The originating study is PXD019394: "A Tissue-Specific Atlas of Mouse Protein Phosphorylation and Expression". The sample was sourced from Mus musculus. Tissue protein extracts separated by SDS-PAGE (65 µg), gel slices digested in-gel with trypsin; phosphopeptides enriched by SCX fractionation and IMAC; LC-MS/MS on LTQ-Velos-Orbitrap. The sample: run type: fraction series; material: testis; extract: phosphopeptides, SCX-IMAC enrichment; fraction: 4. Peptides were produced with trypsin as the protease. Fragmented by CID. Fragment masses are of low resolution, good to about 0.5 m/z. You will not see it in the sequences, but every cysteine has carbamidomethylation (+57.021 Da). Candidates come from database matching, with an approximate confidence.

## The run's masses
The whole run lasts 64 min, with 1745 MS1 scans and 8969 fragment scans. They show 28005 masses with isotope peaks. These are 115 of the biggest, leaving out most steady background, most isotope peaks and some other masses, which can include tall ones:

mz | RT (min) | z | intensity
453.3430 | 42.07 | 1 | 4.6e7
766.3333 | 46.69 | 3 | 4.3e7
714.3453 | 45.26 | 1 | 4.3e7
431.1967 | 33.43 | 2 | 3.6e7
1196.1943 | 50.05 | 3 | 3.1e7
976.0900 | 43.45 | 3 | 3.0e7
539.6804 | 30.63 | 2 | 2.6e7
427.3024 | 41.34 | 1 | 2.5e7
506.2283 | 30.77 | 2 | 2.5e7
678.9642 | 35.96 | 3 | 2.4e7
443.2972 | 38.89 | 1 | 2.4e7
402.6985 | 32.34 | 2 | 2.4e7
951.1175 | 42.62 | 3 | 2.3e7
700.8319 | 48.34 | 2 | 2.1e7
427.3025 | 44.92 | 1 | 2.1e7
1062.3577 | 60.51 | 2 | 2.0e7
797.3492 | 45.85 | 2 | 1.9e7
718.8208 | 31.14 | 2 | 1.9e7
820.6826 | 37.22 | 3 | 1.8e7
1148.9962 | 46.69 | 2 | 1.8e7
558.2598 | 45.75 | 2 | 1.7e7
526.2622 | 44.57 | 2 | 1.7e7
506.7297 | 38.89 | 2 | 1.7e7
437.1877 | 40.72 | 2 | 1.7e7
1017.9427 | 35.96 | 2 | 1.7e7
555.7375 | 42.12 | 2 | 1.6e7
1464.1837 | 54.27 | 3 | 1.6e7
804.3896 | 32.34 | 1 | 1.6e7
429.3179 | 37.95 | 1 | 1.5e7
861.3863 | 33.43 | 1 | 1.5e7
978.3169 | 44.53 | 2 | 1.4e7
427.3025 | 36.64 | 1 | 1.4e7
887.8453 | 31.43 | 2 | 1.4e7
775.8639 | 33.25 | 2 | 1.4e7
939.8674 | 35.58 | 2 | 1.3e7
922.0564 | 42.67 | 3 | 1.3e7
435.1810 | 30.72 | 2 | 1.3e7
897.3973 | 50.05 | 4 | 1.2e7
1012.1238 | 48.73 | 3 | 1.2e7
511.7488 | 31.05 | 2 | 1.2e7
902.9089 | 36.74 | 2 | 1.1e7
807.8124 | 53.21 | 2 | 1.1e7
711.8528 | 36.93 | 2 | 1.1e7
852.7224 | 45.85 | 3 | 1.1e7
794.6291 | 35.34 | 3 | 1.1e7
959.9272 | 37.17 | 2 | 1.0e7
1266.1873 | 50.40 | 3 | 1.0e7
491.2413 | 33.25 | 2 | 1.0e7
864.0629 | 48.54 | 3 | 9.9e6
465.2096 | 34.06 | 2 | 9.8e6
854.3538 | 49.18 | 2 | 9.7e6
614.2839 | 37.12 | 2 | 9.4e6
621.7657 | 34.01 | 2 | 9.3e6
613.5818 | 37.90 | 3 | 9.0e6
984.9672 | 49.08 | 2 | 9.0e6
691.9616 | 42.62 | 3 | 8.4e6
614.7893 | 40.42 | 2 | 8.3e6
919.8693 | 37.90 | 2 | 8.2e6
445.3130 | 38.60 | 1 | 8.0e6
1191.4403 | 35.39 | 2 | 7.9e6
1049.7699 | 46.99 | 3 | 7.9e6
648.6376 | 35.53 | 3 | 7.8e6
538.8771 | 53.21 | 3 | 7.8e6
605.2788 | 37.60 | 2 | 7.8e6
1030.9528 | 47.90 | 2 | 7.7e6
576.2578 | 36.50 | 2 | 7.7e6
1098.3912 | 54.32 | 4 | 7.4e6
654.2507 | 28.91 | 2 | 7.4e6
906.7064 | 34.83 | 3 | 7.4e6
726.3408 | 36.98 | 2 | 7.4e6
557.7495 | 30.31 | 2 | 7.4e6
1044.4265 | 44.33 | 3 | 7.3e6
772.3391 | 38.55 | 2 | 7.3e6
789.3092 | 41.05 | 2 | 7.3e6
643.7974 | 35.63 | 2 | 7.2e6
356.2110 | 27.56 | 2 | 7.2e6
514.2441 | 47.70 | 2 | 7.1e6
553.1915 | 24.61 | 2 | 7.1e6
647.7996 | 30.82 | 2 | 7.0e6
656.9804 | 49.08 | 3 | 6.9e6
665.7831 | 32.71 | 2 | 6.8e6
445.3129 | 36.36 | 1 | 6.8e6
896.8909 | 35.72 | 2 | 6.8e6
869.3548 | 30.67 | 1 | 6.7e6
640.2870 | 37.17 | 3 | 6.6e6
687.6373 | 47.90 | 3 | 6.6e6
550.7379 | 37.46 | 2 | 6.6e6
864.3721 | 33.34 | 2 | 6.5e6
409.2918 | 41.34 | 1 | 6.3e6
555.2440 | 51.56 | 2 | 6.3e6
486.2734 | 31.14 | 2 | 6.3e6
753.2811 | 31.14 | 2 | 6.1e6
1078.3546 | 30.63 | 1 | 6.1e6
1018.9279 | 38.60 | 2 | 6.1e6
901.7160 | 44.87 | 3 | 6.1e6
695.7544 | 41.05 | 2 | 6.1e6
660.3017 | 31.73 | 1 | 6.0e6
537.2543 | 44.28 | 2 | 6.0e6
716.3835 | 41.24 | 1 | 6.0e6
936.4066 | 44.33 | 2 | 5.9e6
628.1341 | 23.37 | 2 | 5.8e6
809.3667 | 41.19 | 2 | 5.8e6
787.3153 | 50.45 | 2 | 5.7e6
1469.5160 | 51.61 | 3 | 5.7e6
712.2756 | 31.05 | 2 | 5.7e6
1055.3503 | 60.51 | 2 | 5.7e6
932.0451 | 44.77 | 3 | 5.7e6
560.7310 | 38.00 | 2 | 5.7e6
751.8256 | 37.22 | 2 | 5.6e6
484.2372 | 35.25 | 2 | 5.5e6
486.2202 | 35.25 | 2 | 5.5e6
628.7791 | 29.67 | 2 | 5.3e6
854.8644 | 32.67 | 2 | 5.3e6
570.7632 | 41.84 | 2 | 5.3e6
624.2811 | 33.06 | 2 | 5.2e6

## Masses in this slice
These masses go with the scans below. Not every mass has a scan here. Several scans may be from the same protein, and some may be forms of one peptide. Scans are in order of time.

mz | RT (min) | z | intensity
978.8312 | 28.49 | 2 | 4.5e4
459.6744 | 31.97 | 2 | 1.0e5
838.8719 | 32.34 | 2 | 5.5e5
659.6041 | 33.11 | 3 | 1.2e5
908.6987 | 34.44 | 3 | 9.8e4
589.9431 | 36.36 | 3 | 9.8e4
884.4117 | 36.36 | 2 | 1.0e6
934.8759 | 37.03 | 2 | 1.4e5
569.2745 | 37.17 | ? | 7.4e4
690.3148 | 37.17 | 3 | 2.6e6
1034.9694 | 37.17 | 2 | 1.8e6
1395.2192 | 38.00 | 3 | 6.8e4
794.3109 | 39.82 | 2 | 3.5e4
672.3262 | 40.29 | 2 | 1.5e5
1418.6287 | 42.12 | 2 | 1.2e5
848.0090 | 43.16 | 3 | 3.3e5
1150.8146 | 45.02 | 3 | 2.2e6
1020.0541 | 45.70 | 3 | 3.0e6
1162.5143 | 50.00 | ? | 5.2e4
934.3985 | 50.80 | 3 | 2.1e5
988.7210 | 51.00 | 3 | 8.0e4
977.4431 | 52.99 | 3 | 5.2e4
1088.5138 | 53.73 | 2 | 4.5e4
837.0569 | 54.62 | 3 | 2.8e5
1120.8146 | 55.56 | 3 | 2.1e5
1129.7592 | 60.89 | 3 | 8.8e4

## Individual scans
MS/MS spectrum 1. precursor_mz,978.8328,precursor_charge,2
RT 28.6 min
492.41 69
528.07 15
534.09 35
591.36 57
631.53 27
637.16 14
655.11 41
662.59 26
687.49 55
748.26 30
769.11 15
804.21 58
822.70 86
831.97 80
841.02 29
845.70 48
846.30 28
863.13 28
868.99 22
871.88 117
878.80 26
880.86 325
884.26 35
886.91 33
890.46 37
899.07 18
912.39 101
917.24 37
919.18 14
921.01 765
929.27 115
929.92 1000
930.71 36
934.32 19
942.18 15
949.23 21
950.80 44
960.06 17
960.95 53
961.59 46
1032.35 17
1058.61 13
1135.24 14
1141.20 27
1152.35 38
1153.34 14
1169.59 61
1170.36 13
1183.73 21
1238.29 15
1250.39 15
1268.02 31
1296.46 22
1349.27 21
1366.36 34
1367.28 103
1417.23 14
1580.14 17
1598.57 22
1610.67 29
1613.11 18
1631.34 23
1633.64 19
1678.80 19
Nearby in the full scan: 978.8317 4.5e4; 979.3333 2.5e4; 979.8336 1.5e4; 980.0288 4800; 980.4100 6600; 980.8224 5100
Ranking:
1) SKEFVS(ph)S(ph)DES(ph)SSGENK (toss-up)
2) SKEFVS(ph)S(ph)DESS(ph)SGENK (long shot)
3) SKEFVS(ph)S(ph)DESSS(ph)GENK (long shot)
The doubt is over which residue is modified.
Matched peaks under the best match:
929.92 precursor-H3PO4++
1367.28 y12-H3PO4
822.70 y14-H3PO4++
492.41 b4
1169.59 b9
591.36 b5
1152.35 b9-NH3
917.24 y8
1366.36 y11
1598.57 b14-H3PO4
1349.27 y11-NH3
934.32 y9-H3PO4
1238.29 b10-H3PO4
1153.34 b9-NH3 isotope

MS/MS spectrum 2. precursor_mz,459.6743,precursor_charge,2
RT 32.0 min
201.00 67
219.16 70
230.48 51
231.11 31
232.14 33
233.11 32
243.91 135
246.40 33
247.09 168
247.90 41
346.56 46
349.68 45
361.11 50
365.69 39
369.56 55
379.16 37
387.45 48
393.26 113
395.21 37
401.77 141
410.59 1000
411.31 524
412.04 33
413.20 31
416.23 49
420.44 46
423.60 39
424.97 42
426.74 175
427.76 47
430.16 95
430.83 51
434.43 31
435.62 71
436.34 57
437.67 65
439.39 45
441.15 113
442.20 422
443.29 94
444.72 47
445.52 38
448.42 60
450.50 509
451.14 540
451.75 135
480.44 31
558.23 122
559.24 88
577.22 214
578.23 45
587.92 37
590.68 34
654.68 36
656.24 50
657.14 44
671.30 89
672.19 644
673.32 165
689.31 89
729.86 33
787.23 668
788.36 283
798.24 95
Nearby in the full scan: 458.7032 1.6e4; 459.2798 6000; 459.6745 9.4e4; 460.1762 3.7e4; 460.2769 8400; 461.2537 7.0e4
Ranking:
1) MDNFS(ph)PK (likely)
Matched peaks:
410.59 precursor-H3PO4++
787.23 y6
672.19 y5
450.50 precursor-H2O++
788.36 y6 isotope
577.22 b5-H3PO4
247.09 b2
673.32 y5 isotope
243.91 y2
558.23 y4
393.26 y3-H2O
689.31 y6-H3PO4
219.16 a2
361.11 b3
578.23 b5-H3PO4 isotope

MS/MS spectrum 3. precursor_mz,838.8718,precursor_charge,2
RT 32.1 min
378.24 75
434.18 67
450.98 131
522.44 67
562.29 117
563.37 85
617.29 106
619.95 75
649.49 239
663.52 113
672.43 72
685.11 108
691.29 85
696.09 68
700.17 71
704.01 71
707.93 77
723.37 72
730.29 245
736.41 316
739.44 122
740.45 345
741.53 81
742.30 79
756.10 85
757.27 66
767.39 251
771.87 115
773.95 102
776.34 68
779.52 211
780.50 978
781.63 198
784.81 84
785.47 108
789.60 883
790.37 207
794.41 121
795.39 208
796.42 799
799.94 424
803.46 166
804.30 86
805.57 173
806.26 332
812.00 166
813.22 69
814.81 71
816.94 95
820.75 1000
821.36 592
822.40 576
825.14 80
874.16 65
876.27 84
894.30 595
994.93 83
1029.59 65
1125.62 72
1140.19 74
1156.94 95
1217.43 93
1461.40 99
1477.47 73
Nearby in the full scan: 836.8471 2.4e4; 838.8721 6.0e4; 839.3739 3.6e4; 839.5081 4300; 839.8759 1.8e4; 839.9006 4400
Ranking:
1) AQSTDS(ph)LGTSSSLQSK (toss-up)
2) AQST(ph)DSLGTSSSLQSK (long shot)
3) AQS(ph)TDSLGTSSSLQSK (long shot)
The doubt is over which residue is modified.
Matched peaks under the best match:
789.60 precursor-H3PO4++
894.30 y9
736.41 y7
649.49 y6
803.46 y15++
739.44 y14++
794.41 y15-H2O++
562.29 y5
1217.43 b13-H3PO4
1477.47 y14
696.09 y13++

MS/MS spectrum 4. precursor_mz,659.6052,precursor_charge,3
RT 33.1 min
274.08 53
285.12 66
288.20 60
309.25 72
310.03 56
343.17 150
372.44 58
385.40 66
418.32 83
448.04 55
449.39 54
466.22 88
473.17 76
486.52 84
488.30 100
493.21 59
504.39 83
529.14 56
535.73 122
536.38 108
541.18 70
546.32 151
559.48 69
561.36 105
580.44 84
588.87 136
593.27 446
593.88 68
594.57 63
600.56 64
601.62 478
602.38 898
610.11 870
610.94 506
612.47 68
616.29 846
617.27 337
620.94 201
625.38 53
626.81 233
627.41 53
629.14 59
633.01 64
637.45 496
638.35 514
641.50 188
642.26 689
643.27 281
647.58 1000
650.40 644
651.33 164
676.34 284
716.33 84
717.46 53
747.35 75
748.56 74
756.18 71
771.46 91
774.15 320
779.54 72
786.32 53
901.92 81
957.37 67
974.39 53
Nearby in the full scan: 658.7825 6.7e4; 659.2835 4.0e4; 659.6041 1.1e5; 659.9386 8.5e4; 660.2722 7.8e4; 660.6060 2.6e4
Ranking:
1) AYS(ph)GSDLPSGTGSGGGGADGAR (long shot)
2) AYSGSDLPS(ph)GTGSGGGGADGAR (long shot)
3) AYSGSDLPSGTGS(ph)GGGGADGAR (long shot)
4) AYSGS(ph)DLPSGTGSGGGGADGAR (long shot)
The doubt is over which residue is modified.
Matched peaks under the best match:
602.38 y15++
774.15 b7
676.34 b7-H3PO4
546.32 y6
771.46 b18-H2O++
716.33 y17++ or b16++
418.32 y4
901.92 b21++
786.32 y10-H2O

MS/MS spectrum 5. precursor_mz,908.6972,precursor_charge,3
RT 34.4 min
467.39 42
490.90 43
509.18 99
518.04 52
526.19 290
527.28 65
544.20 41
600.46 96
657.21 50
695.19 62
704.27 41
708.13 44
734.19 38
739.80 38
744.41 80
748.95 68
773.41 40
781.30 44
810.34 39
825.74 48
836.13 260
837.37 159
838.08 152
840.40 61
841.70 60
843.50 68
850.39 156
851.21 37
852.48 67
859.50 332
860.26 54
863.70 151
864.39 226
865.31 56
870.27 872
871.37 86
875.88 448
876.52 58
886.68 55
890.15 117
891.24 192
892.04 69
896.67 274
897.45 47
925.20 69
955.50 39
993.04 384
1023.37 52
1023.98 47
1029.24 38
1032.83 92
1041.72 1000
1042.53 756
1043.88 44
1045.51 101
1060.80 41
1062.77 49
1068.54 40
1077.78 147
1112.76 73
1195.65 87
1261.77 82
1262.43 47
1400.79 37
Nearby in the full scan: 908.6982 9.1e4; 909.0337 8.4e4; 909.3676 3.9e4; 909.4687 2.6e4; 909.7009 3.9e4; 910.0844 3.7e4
Ranking:
1) S(ph)NSSDAPGEESSS(ph)ETEKEIPVEQK (long shot)
2) SNS(ph)SDAPGEESSS(ph)ETEKEIPVEQK (long shot)
3) SNSS(ph)DAPGEESSS(ph)ETEKEIPVEQK (long shot)
4) S(ph)NSSDAPGEESSSET(ph)EKEIPVEQK (long shot)
The doubt is over which residue is modified.
Matched peaks under the best match:
1041.72 y18++
875.88 precursor-H3PO4+++
993.04 y18-H3PO4++ or y17++
836.13 y14++
1077.78 y19++
600.46 y5
925.20 b9
748.95 y12++
544.20 b6-H3PO4

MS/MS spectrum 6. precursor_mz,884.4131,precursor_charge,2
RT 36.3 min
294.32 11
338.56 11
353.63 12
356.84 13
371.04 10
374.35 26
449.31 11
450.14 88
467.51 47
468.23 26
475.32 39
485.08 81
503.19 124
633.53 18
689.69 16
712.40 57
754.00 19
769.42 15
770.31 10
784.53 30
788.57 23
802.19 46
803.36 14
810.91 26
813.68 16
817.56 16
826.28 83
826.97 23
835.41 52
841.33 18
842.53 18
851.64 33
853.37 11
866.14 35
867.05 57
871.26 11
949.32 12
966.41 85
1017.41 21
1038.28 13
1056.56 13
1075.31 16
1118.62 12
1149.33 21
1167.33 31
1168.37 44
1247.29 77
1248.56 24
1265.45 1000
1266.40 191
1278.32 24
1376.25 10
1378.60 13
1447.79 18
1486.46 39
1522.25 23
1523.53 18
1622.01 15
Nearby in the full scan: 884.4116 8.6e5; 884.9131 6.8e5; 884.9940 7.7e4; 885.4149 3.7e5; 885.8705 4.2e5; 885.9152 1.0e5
Ranking:
1) SSQSLPSDSS(ph)PQLQVK (very likely)
Matched peaks:
1265.45 y11
1266.40 y11 isotope
503.19 b5
966.41 y8
485.08 b5-H2O
712.40 y6
802.19 b8
1168.37 y10
1167.33 y11-H3PO4
374.35 y3
1248.56 y11-NH3
788.57 y14-H2O++
803.36 b8 isotope

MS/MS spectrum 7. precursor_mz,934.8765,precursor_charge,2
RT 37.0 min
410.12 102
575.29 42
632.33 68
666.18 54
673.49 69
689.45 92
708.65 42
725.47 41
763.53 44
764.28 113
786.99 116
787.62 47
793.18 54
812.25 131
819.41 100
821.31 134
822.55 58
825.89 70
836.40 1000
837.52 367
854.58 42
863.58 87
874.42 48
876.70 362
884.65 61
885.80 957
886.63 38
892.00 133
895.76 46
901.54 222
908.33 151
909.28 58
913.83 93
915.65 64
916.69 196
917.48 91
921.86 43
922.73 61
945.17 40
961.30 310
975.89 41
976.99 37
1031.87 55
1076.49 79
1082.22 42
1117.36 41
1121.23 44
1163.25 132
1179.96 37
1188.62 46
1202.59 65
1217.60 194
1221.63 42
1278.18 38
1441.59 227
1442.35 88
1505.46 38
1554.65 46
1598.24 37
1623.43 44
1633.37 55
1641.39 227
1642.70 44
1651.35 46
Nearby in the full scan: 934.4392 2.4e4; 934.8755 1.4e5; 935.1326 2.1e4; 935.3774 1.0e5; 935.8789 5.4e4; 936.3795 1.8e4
Ranking:
1) NISIYDSDSSGS(ph)DTEAK (likely)
2) NISIYDSDSSGSDT(ph)EAK (long shot)
3) NISIYDSDSS(ph)GSDTEAK (long shot)
The doubt is over which residue is modified.
Matched peaks under the best match:
885.80 precursor-H3PO4++
961.30 y9
1441.59 y13
1641.39 y15
908.33 b8
821.31 y15++
1163.25 y11
812.25 y15-H2O++
786.99 y7
410.12 b4-H2O
689.45 y7-H3PO4 or b6-NH3
1076.49 y10
632.33 y6-H3PO4
909.28 b8 isotope
793.18 b7
874.42 y8
1554.65 y14
1651.35 b15
1082.22 b10
1505.46 b14-NH3

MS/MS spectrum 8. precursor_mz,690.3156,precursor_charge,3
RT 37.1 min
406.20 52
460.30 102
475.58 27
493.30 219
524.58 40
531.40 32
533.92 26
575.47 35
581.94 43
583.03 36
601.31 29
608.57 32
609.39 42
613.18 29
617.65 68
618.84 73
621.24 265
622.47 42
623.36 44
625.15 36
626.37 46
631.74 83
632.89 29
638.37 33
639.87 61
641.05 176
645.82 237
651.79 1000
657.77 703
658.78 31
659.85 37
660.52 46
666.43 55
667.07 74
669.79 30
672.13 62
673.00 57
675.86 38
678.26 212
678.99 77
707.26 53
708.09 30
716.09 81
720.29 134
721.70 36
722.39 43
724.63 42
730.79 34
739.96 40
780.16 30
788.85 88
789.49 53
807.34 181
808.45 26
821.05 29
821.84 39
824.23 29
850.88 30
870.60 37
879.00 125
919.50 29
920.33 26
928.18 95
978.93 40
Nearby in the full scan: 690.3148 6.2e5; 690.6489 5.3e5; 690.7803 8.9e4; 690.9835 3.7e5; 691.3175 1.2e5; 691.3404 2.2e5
Ranking:
1) LTGS(ph)TSS(ph)LNKLSVQSSGSR (toss-up)
2) LTGSTS(ph)S(ph)LNKLSVQSSGSR (long shot)
3) LTGS(ph)TS(ph)SLNKLSVQSSGSR (long shot)
4) LTGST(ph)SS(ph)LNKLSVQSSGSR (long shot)
The doubt is over which residue is modified.
Matched peaks under the best match:
657.77 precursor-H3PO4+++
621.24 y6
493.30 y5
807.34 y8
720.29 y7
879.00 y17-H3PO4++
928.18 y17++
788.85 b14++
631.74 b11++
406.20 y4
626.37 b12-H3PO4++
739.96 b14-H3PO4++
808.45 y8 isotope

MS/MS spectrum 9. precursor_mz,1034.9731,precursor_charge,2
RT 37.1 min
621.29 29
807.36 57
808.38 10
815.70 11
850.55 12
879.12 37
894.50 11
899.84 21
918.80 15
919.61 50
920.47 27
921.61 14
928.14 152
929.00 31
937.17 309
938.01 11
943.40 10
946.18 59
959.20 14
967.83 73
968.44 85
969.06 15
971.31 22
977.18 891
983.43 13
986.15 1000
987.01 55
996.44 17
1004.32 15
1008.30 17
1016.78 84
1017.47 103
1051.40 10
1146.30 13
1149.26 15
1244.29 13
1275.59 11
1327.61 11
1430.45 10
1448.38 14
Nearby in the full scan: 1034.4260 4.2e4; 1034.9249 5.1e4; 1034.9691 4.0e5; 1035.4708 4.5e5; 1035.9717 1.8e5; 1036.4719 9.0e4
Ranking:
1) LTGS(ph)TSS(ph)LNKLSVQSSGSR (long shot)
2) LTGS(ph)TS(ph)SLNKLSVQSSGSR (long shot)
3) LTGS(ph)T(ph)SSLNKLSVQSSGSR (long shot)
4) LTGSTS(ph)S(ph)LNKLSVQSSGSR (long shot)
The doubt is over which residue is modified.
Matched peaks under the best match:
986.15 precursor-H3PO4++
928.14 y17++
807.36 y8
621.29 y6
899.84 y16++
1051.40 b10-H3PO4
808.38 y8 isotope

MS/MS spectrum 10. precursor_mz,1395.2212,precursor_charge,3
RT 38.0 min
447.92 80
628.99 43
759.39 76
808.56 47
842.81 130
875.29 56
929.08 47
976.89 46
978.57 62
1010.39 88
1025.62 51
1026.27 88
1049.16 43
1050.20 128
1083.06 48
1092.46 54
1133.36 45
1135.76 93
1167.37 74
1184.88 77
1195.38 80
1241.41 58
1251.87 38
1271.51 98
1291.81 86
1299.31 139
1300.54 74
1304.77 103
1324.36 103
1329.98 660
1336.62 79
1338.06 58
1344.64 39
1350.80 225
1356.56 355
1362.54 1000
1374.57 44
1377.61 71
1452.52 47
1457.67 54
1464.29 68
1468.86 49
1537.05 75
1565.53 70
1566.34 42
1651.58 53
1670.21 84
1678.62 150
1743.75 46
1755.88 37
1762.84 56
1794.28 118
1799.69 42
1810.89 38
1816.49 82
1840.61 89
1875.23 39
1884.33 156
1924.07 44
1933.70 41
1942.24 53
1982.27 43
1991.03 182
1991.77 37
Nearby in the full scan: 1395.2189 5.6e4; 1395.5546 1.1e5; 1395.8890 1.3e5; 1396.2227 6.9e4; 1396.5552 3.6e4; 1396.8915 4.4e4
Ranking:
1) FTGYQTIQQQSSSETEGEGGNTADAS(ph)S(ph)EEEGDRVEDGK (long shot)
2) FTGYQTIQQQSSSETEGEGGNT(ph)ADAS(ph)SEEEGDRVEDGK (long shot)
3) FTGYQTIQQQSSSETEGEGGNT(ph)ADASS(ph)EEEGDRVEDGK (long shot)
4) FTGYQTIQQQS(ph)SSETEGEGGNTADAS(ph)SEEEGDRVEDGK (long shot)
The doubt is over which residue is modified.
Matched peaks under the best match:
1362.54 precursor-H3PO4+++
1991.03 b36++
1884.33 b35-H3PO4++
1678.62 y31-NH3++ or y31-H2O++
842.81 y15-H3PO4++
1794.28 y33++
1135.76 y22-H3PO4++
1195.38 b10
1184.88 y22++
875.29 y8
1942.24 b36-H3PO4++
1452.52 b27-H2O++
929.08 y17-H3PO4++
1743.75 y32++
1133.36 y10

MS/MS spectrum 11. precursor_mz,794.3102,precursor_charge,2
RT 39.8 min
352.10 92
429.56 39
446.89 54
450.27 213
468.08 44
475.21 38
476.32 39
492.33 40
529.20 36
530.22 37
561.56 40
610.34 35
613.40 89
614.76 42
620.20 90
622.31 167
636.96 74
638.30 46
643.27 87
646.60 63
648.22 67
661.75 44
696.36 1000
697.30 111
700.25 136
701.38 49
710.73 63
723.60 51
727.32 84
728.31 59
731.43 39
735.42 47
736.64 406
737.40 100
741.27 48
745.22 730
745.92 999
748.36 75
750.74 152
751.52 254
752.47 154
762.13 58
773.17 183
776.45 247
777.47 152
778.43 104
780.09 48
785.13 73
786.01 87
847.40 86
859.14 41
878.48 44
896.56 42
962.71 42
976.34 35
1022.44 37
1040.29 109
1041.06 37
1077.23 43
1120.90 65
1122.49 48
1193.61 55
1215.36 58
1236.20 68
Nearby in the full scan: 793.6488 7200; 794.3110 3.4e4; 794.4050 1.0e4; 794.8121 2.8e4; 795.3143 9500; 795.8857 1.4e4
Ranking:
1) S(ph)LADCNFSYTSSR (near certain)
Matched peaks:
745.22 precursor-H3PO4++
450.27 y4
700.25 y6
1040.29 b9-H3PO4
352.10 b3
613.40 y5
643.27 b6-H3PO4
847.40 y7
701.38 y6 isotope
741.27 b6
529.20 b5-H3PO4

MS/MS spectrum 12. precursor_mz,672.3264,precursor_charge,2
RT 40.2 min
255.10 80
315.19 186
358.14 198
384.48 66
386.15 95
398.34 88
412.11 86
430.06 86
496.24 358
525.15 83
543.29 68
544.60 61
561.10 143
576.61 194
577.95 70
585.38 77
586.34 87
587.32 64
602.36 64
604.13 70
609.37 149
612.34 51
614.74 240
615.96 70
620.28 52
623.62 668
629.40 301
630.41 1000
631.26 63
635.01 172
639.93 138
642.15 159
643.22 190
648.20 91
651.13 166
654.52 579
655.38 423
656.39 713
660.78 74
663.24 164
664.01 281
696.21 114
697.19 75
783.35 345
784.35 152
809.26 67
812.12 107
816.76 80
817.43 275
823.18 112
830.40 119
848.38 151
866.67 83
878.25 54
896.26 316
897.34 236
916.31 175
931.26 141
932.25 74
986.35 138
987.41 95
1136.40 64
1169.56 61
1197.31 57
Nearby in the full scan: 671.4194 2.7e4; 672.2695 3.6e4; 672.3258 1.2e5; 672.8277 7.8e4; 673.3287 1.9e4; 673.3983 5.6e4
Ranking:
1) SSSSVLSSLT(ph)PAK (near certain)
Matched peaks:
623.62 precursor-H3PO4++
496.24 y4
783.35 y7
896.26 y8
315.19 y3
663.24 precursor-H2O++
784.35 y7 isotope
848.38 b9
609.37 y5
830.40 b9-H2O
696.21 y6
648.20 b7
398.34 y4-H3PO4
585.38 y11++
543.29 b6-H2O

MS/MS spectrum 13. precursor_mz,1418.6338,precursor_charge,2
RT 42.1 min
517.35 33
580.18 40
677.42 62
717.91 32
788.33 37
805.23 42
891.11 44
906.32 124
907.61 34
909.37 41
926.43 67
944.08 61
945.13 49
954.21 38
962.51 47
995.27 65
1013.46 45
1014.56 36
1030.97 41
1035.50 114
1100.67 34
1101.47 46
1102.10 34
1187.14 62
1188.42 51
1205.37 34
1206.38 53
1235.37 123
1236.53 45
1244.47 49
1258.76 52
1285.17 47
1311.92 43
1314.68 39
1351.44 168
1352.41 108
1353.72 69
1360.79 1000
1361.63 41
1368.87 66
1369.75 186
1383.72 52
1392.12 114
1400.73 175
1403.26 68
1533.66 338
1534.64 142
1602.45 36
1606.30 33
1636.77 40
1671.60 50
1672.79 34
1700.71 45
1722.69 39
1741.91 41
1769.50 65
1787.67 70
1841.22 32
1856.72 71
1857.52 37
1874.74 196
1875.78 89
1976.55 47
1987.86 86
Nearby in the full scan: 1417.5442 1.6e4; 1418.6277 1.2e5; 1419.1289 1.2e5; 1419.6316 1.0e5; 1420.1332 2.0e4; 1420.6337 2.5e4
Ranking:
1) SQSSEGVSSLSSS(ph)PSNSLETQSQSLSR (likely)
Matched peaks:
1533.66 y14
1874.74 y17
1369.75 precursor-H3PO4++
1400.73 b14
1534.64 y14 isotope
906.32 y8
1235.37 y11
1035.50 y9
1875.78 y17 isotope
1987.86 y18
1856.72 y17-H2O
1787.67 y16
677.42 y6
1671.60 b17-NH3
962.51 b10
1700.71 y15
1236.53 y11 isotope
805.23 y7
788.33 y7-NH3
1205.37 b13-H3PO4
1672.79 b17-NH3 isotope

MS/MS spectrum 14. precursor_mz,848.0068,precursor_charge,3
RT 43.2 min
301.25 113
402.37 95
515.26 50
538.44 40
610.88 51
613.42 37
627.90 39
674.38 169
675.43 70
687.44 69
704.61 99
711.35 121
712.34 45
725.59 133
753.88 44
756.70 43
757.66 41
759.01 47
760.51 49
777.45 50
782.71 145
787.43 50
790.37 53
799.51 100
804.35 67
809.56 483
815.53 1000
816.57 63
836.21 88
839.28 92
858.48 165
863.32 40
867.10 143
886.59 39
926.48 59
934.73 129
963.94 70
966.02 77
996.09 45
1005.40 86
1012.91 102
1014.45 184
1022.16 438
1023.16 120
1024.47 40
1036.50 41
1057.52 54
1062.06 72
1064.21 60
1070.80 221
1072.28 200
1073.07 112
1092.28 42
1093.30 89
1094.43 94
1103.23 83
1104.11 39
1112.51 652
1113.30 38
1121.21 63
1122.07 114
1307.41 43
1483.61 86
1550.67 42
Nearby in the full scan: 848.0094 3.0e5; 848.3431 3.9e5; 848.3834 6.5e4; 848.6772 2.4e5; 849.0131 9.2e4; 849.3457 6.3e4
Ranking:
1) SRWDET(ph)PAS(ph)QMGGST(ph)PVLTPGK (toss-up)
2) SRWDET(ph)PAS(ph)QMGGS(ph)TPVLTPGK (long shot)
3) S(ph)RWDET(ph)PASQMGGST(ph)PVLTPGK (long shot)
The doubt is over which residue is modified.
Matched peaks under the best match:
815.53 precursor-H3PO4+++
1112.51 b19-H2O++
1022.16 b18-H3PO4++
1070.80 b18++
1072.28 b19-H3PO4++
1014.45 b17++
674.38 b5
782.71 b13++
867.10 b15-H3PO4++
725.59 b11++
934.73 y17++
711.35 y7
301.25 y3
704.61 b12-H3PO4++
402.37 y4
1093.30 y11
1005.40 b8-H2O or b17-H2O++
1062.06 b18-H2O++
675.43 b5 isotope
610.88 b10-H3PO4++
515.26 y5
760.51 y14++
712.34 y7 isotope
753.88 b12++
1092.28 b9-H3PO4
1036.50 y10
538.44 y11-H2O++
627.90 y13-H3PO4++

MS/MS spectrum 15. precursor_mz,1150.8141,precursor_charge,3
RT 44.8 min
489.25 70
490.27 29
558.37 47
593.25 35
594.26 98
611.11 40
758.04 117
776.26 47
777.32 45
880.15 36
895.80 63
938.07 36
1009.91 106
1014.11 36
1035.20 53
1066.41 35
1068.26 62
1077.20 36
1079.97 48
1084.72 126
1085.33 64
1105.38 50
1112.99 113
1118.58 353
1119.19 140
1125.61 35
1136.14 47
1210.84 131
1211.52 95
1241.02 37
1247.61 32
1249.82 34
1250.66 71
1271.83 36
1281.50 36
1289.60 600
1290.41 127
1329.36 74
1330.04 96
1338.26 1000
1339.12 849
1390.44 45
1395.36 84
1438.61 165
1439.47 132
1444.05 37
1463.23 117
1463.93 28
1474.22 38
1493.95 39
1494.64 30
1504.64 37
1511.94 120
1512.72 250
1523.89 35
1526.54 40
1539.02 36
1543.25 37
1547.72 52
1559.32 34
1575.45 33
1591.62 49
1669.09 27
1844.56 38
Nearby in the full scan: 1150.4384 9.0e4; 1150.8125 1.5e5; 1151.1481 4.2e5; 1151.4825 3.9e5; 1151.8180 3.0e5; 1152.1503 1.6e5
Ranking:
1) AAQSAFSIPSAGGGGGPYGSQDSVHS(ph)S(ph)PEDSVGAR (long shot)
2) AAQSAFSIPSAGGGGGPYGSQDSVHSS(ph)PEDS(ph)VGAR (long shot)
3) AAQSAFSIPSAGGGGGPYGSQDS(ph)VHSS(ph)PEDSVGAR (long shot)
4) AAQSAFSIPSAGGGGGPYGS(ph)QDSVHSS(ph)PEDSVGAR (long shot)
The doubt is over which residue is modified.
Matched peaks under the best match:
1338.26 y27++
1289.60 y26++
1118.58 precursor-H3PO4+++
1210.84 y24++
1511.94 y30++
489.25 y5
776.26 b8
558.37 b6-H2O
1504.64 y14-H3PO4
938.07 y17++
1066.41 y10-H3PO4
490.27 y5 isotope

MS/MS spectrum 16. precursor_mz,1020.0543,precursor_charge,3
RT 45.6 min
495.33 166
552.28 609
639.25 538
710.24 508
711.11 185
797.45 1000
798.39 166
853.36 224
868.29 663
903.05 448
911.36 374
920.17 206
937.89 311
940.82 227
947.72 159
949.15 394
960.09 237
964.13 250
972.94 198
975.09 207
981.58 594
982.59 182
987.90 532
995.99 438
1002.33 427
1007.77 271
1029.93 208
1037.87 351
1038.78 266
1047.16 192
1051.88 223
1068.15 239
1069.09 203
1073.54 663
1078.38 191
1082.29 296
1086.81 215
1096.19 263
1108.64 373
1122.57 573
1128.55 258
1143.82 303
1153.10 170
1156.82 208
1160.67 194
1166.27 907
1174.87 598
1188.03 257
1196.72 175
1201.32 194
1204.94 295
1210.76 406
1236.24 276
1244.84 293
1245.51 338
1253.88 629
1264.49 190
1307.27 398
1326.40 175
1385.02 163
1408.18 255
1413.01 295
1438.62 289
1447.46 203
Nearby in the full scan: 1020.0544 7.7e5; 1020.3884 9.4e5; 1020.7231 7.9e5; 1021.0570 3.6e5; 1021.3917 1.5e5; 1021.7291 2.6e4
Ranking:
1) DSQDTS(ph)AEQS(ph)DHDDEVASLASASGGFGSK (long shot)
2) DS(ph)QDTSAEQS(ph)DHDDEVASLASASGGFGSK (long shot)
3) DSQDT(ph)SAEQS(ph)DHDDEVASLASASGGFGSK (long shot)
4) DS(ph)QDTS(ph)AEQSDHDDEVASLASASGGFGSK (long shot)
The doubt is over which residue is modified.
Matched peaks under the best match:
797.45 y9
868.29 y10 or y18++
1253.88 b23++
552.28 y6
1174.87 b21++
981.58 y11
639.25 y7
710.24 y8
995.99 b17++
1210.76 b22++
1307.27 y25++
1082.29 b20-H3PO4++
1204.94 b23-H3PO4++
1413.01 b27++
1096.19 b19++
1128.55 y22-H2O++
960.09 y20-H3PO4++ or b16++
1086.81 b19-H2O++
1447.46 b28-H2O++
1047.16 b19-H3PO4++
711.11 y8 isotope
982.59 y11 isotope
798.39 y9 isotope
495.33 y5

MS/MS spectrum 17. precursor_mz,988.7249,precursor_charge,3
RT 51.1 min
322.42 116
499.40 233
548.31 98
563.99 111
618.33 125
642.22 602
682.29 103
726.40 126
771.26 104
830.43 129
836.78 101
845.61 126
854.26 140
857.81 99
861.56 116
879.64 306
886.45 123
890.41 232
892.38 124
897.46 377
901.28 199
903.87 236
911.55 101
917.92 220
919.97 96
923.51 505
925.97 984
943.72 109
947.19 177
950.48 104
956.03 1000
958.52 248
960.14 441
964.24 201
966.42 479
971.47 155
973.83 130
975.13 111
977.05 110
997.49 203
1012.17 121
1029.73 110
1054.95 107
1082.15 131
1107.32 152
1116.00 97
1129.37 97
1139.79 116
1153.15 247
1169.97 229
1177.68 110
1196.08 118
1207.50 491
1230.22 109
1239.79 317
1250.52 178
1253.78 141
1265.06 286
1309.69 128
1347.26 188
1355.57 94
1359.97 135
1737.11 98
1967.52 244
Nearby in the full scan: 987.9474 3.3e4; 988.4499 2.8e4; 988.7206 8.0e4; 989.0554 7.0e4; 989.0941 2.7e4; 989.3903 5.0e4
Ranking:
1) SSTCS(ph)S(ph)GEDSVFSHEPLPEEPCLPR (long shot)
2) SS(ph)TCS(ph)SGEDSVFSHEPLPEEPCLPR (long shot)
3) SS(ph)TCSS(ph)GEDSVFSHEPLPEEPCLPR (long shot)
4) S(ph)S(ph)TCSSGEDSVFSHEPLPEEPCLPR (long shot)
The doubt is over which residue is modified.
Matched peaks under the best match:
642.22 y5
1207.50 y10
960.14 y24+++
897.46 y22+++
879.64 b15++
1265.06 y21++
1967.52 b17
903.87 y15++
499.40 y8++
997.49 y8
1347.26 b23++
947.19 y16++
854.26 y14++
830.43 b15-H3PO4++
771.26 y6

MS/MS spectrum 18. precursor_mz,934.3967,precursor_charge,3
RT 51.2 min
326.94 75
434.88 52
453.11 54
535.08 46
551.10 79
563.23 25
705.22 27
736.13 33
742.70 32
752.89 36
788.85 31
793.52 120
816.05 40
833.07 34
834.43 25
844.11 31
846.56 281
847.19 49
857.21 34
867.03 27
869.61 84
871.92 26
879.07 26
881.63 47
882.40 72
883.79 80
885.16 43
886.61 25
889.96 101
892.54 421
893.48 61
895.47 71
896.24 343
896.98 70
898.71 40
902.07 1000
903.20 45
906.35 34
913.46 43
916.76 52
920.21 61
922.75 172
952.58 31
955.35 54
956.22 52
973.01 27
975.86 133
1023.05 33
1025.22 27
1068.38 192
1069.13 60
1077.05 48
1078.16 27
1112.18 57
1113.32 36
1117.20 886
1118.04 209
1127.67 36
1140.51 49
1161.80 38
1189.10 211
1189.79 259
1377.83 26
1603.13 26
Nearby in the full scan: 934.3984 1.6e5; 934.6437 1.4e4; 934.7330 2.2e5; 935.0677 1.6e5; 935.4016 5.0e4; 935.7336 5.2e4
Ranking:
1) S(ph)PCGSPGQS(ph)PPTGYSILSPAHFSGPR (likely)
2) SPCGS(ph)PGQS(ph)PPTGYSILSPAHFSGPR (long shot)
3) S(ph)PCGS(ph)PGQSPPTGYSILSPAHFSGPR (long shot)
The doubt is over which residue is modified.
Matched peaks under the best match:
902.07 precursor-H3PO4+++
1117.20 y21++
892.54 y17++
846.56 y24+++
1189.10 y23++
975.86 y18++
793.52 y23+++
883.79 y17-H2O++ or y17-NH3++
551.10 b5-H2O
920.21 b9-H3PO4
955.35 y9
434.88 y8++
844.11 y16++
705.22 b7-H2O

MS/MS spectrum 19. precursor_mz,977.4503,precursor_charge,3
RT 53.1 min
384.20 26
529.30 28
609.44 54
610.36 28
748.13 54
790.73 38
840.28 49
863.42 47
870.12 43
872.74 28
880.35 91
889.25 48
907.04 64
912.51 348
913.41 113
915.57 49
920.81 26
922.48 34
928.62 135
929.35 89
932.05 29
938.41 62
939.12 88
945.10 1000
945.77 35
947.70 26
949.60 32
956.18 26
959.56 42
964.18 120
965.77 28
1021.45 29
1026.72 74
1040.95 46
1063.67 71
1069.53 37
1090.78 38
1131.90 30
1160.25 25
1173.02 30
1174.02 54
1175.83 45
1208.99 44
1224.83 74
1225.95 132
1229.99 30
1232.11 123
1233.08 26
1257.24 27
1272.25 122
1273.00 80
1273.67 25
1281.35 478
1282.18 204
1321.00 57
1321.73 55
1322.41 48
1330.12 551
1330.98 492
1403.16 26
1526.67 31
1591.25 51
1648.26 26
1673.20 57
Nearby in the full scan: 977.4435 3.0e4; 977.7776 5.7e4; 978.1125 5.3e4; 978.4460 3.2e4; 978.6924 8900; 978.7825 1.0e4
Ranking:
1) S(ph)FS(ph)PKSPLELGEKLS(ph)PLPGGPGAGDPR (long shot)
2) SFS(ph)PKS(ph)PLELGEKLS(ph)PLPGGPGAGDPR (long shot)
3) S(ph)FSPKS(ph)PLELGEKLS(ph)PLPGGPGAGDPR (long shot)
The doubt is over which residue is modified.
Matched peaks under the best match:
945.10 precursor-H3PO4+++
1330.12 b25++
1281.35 b25-H3PO4++
1272.25 b24++
964.18 y19++
880.35 y10
1063.67 y22-H3PO4++
384.20 b3-H3PO4

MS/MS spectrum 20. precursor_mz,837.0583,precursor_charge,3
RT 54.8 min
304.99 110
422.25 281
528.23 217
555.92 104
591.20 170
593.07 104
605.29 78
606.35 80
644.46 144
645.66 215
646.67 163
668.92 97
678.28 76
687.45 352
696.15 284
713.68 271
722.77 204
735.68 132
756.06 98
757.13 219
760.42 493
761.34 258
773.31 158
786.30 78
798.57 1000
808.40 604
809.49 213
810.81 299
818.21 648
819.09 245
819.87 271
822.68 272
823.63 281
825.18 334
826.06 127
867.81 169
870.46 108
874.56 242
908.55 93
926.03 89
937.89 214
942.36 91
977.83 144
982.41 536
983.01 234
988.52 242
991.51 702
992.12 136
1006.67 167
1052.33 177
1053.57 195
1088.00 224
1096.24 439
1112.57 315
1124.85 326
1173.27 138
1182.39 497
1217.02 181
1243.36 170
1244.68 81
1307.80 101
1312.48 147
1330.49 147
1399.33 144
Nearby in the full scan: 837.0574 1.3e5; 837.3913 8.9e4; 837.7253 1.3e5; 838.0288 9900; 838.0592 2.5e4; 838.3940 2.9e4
Ranking:
1) AQLS(ph)KQS(ph)SFASLLNTNMPIGNK (long shot)
2) AQLS(ph)KQSS(ph)FASLLNTNMPIGNK (long shot)
3) AQLS(ph)KQSSFAS(ph)LLNTNMPIGNK (long shot)
The doubt is over which residue is modified.
Matched peaks under the best match:
991.51 b17++
818.21 b14++
982.41 b17-H2O++
1182.39 b21++
760.42 y14++
1096.24 b19++
1124.85 b20++
819.87 b15-H3PO4++
874.56 y8
988.52 y9
528.23 y5
591.20 b5-NH3
1006.67 y18-H2O++
773.31 y7
1173.27 b21-H2O++
304.99 b5++
555.92 b10-H3PO4++
942.36 b17-H3PO4++ or y17-H2O++
926.03 b16++

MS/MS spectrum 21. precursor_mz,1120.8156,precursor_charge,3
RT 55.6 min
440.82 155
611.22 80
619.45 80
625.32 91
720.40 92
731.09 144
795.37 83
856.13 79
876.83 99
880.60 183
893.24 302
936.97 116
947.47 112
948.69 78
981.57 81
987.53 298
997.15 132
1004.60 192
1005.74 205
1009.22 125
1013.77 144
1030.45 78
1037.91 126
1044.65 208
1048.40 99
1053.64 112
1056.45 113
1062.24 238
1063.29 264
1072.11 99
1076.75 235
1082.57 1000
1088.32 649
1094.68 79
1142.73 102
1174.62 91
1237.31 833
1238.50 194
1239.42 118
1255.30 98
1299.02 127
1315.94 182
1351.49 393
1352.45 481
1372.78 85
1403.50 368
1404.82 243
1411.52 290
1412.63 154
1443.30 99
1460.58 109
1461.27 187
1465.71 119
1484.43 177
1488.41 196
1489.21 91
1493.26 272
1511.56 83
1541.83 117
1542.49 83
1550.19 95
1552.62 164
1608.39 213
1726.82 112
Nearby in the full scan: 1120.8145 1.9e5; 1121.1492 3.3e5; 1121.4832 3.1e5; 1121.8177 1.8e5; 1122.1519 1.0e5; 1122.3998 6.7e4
Ranking:
1) LHS(ph)LSISS(ph)DTTADSFSSLNPEEQEALYMK (long shot)
2) LHSLS(ph)ISS(ph)DTTADSFSSLNPEEQEALYMK (long shot)
3) LHSLSIS(ph)S(ph)DTTADSFSSLNPEEQEALYMK (long shot)
4) LHS(ph)LSISSDTT(ph)ADSFSSLNPEEQEALYMK (long shot)
The doubt is over which residue is modified.
Matched peaks under the best match:
1237.31 y10
1088.32 precursor-H3PO4+++
1351.49 y11
893.24 y15++
1411.52 b26-H3PO4++
1493.26 b27-H3PO4++
1062.24 b19++ or b20-H3PO4++
1005.74 b18++
1488.41 b13
1238.50 y10 isotope
1315.94 y23++
731.09 b6
936.97 y16++
1460.58 b26++
1255.30 b23-H3PO4++
720.40 b7-H3PO4
1489.21 b13 isotope
625.32 y5
1542.49 b27++
619.45 y10++
856.13 b16-H3PO4++
1030.45 y18++

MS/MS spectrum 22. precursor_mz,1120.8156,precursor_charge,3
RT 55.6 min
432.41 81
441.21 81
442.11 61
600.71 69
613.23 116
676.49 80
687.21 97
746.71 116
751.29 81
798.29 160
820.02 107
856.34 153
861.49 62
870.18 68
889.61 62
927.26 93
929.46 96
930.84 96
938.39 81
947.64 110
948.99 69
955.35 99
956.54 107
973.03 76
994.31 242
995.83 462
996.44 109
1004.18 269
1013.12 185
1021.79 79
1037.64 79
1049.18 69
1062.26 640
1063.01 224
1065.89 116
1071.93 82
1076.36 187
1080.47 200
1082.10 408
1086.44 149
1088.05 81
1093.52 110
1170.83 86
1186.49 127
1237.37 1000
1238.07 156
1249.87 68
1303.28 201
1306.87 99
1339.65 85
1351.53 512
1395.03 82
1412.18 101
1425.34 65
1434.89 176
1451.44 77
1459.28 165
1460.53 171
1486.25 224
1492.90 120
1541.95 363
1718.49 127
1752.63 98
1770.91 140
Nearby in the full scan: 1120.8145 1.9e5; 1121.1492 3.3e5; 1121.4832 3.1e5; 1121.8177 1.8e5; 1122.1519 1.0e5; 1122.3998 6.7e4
Ranking:
1) LHSLSIS(ph)S(ph)DTTADSFSSLNPEEQEALYMK (long shot)
2) LHS(ph)LSISS(ph)DTTADSFSSLNPEEQEALYMK (long shot)
3) LHSLS(ph)ISS(ph)DTTADSFSSLNPEEQEALYMK (long shot)
4) LHS(ph)LS(ph)ISSDTTADSFSSLNPEEQEALYMK (long shot)
The doubt is over which residue is modified.
Matched peaks under the best match:
1237.37 y10
1062.26 b19++ or b20-H3PO4++
1351.53 y11
1541.95 b27++
994.31 y17++ or y8-NH3
1080.47 y19++
1460.53 b26++ or a13
856.34 b16-H3PO4++
996.44 b18-H2O++
956.54 b18-H3PO4++
820.02 y14++
1412.18 y24++
687.21 b12++
1395.03 b25-H2O++
1088.05 precursor-H3PO4+++
441.21 y3
676.49 y11++
1451.44 b26-H2O++
948.99 b17++

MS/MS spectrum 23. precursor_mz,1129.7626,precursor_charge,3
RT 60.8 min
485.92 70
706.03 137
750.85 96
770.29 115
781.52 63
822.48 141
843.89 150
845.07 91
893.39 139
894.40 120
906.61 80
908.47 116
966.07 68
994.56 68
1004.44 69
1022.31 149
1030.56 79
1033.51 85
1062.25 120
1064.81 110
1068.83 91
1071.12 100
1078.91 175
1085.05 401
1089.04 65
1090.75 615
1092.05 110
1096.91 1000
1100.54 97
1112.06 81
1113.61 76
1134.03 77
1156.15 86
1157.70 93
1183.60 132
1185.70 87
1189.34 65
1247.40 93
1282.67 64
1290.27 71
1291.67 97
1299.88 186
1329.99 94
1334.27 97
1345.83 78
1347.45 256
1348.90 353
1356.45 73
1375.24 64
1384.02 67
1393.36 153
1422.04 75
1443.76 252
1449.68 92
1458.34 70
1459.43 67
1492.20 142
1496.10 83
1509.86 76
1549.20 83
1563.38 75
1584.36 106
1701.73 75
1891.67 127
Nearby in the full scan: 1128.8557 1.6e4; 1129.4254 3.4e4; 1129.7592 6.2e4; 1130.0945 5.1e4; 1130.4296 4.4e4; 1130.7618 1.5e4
Ranking:
1) ECLTGES(ph)ESSS(ph)EDEFEKEMEAELNSTMK isolated at M+1 (long shot)
2) ECLTGESES(ph)SS(ph)EDEFEKEMEAELNSTMK isolated at M+1 (long shot)
3) ECLTGESESS(ph)S(ph)EDEFEKEMEAELNSTMK isolated at M+1 (long shot)
4) ECLTGESES(ph)S(ph)SEDEFEKEMEAELNSTMK isolated at M+1 (long shot)
The doubt is over which residue is modified.
Matched peaks under the best match:
1096.91 precursor-H3PO4+++
1348.90 y22++
1347.45 b22++
1443.76 y25-H3PO4++
1299.88 y22-H3PO4++
843.89 y14++
1022.31 y9
822.48 y7
893.39 y8
706.03 y12++
1062.25 b10-H3PO4
908.47 y15++
770.29 y13++
1157.70 y19++
1247.40 b20++
1068.83 b18-H3PO4++
1549.20 y26++
1030.56 y17++
1134.03 b19-H3PO4++
966.07 y16++
1282.67 y11

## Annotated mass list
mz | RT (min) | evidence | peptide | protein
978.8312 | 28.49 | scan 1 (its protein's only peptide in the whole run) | SKEFVS(ph)S(ph)DES(ph)SSGENK (site uncertain) | Ssrp1 (rests on one peptide)
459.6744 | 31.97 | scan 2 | MDNFS(ph)PK (uncertain) | Topors, if the peptide is right
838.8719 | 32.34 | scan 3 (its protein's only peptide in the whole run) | AQSTDS(ph)LGTSSSLQSK (site uncertain) | Rabep1 (rests on one peptide)
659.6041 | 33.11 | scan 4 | AYS(ph)GSDLPSGTGSGGGGADGAR (only a guess) | Znrf2, if the peptide is right
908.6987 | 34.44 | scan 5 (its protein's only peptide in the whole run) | S(ph)NSSDAPGEESSS(ph)ETEKEIPVEQK (only a guess) | Ddx21, if the peptide is right (rests on one peptide)
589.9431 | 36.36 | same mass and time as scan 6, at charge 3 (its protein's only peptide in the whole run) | SSQSLPSDSS(ph)PQLQVK | Synj1 (rests on one peptide)
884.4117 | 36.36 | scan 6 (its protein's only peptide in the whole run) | SSQSLPSDSS(ph)PQLQVK | Synj1 (rests on one peptide)
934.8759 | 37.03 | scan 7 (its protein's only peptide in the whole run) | NISIYDSDSSGS(ph)DTEAK (site uncertain) | Pdcl2 (rests on one peptide)
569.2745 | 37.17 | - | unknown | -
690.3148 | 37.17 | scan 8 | LTGS(ph)TSS(ph)LNKLSVQSSGSR (site uncertain) | Exoc1
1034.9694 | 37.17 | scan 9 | LTGS(ph)TSS(ph)LNKLSVQSSGSR (only a guess) | Exoc1, if the peptide is right
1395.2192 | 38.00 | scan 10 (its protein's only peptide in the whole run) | FTGYQTIQQQSSSETEGEGGNTADAS(ph)S(ph)EEEGDRVEDGK (only a guess) | Hdgfl3, if the peptide is right (rests on one peptide)
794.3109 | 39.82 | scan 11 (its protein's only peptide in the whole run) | S(ph)LADCNFSYTSSR | Rictor (rests on one peptide)
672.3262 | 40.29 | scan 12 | SSSSVLSSLT(ph)PAK | Mta1
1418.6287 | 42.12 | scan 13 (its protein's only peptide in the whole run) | SQSSEGVSSLSSS(ph)PSNSLETQSQSLSR (uncertain) | Ube4b, if the peptide is right (rests on one peptide)
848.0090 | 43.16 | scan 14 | SRWDET(ph)PAS(ph)QMGGST(ph)PVLTPGK (site uncertain) | Sf3b1
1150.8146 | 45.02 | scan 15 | AAQSAFSIPSAGGGGGPYGSQDSVHS(ph)S(ph)PEDSVGAR (only a guess) | Znrf2, if the peptide is right
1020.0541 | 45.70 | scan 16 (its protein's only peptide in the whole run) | DSQDTS(ph)AEQS(ph)DHDDEVASLASASGGFGSK (only a guess) | Edc4, if the peptide is right (rests on one peptide)
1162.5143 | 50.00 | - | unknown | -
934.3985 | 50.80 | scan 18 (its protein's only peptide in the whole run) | S(ph)PCGSPGQS(ph)PPTGYSILSPAHFSGPR (site uncertain) | Heca (rests on one peptide)
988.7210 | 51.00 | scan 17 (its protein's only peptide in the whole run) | SSTCS(ph)S(ph)GEDSVFSHEPLPEEPCLPR (only a guess) | Fgfr1, if the peptide is right (rests on one peptide)
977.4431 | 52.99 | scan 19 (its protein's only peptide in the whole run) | S(ph)FS(ph)PKSPLELGEKLS(ph)PLPGGPGAGDPR (only a guess) | Nab2, if the peptide is right (rests on one peptide)
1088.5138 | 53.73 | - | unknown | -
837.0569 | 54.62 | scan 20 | AQLS(ph)KQS(ph)SFASLLNTNMPIGNK (site uncertain) | Usp34
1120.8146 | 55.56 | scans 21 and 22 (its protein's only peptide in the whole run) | LHSLSIS(ph)S(ph)DTTADSFSSLNPEEQEALYMK (only a guess) | Osbpl7, if the peptide is right (rests on one peptide)
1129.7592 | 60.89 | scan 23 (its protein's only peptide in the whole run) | ECLTGES(ph)ESSS(ph)EDEFEKEMEAELNSTMK isolated at M+1 (site uncertain) | Eapp (rests on one peptide)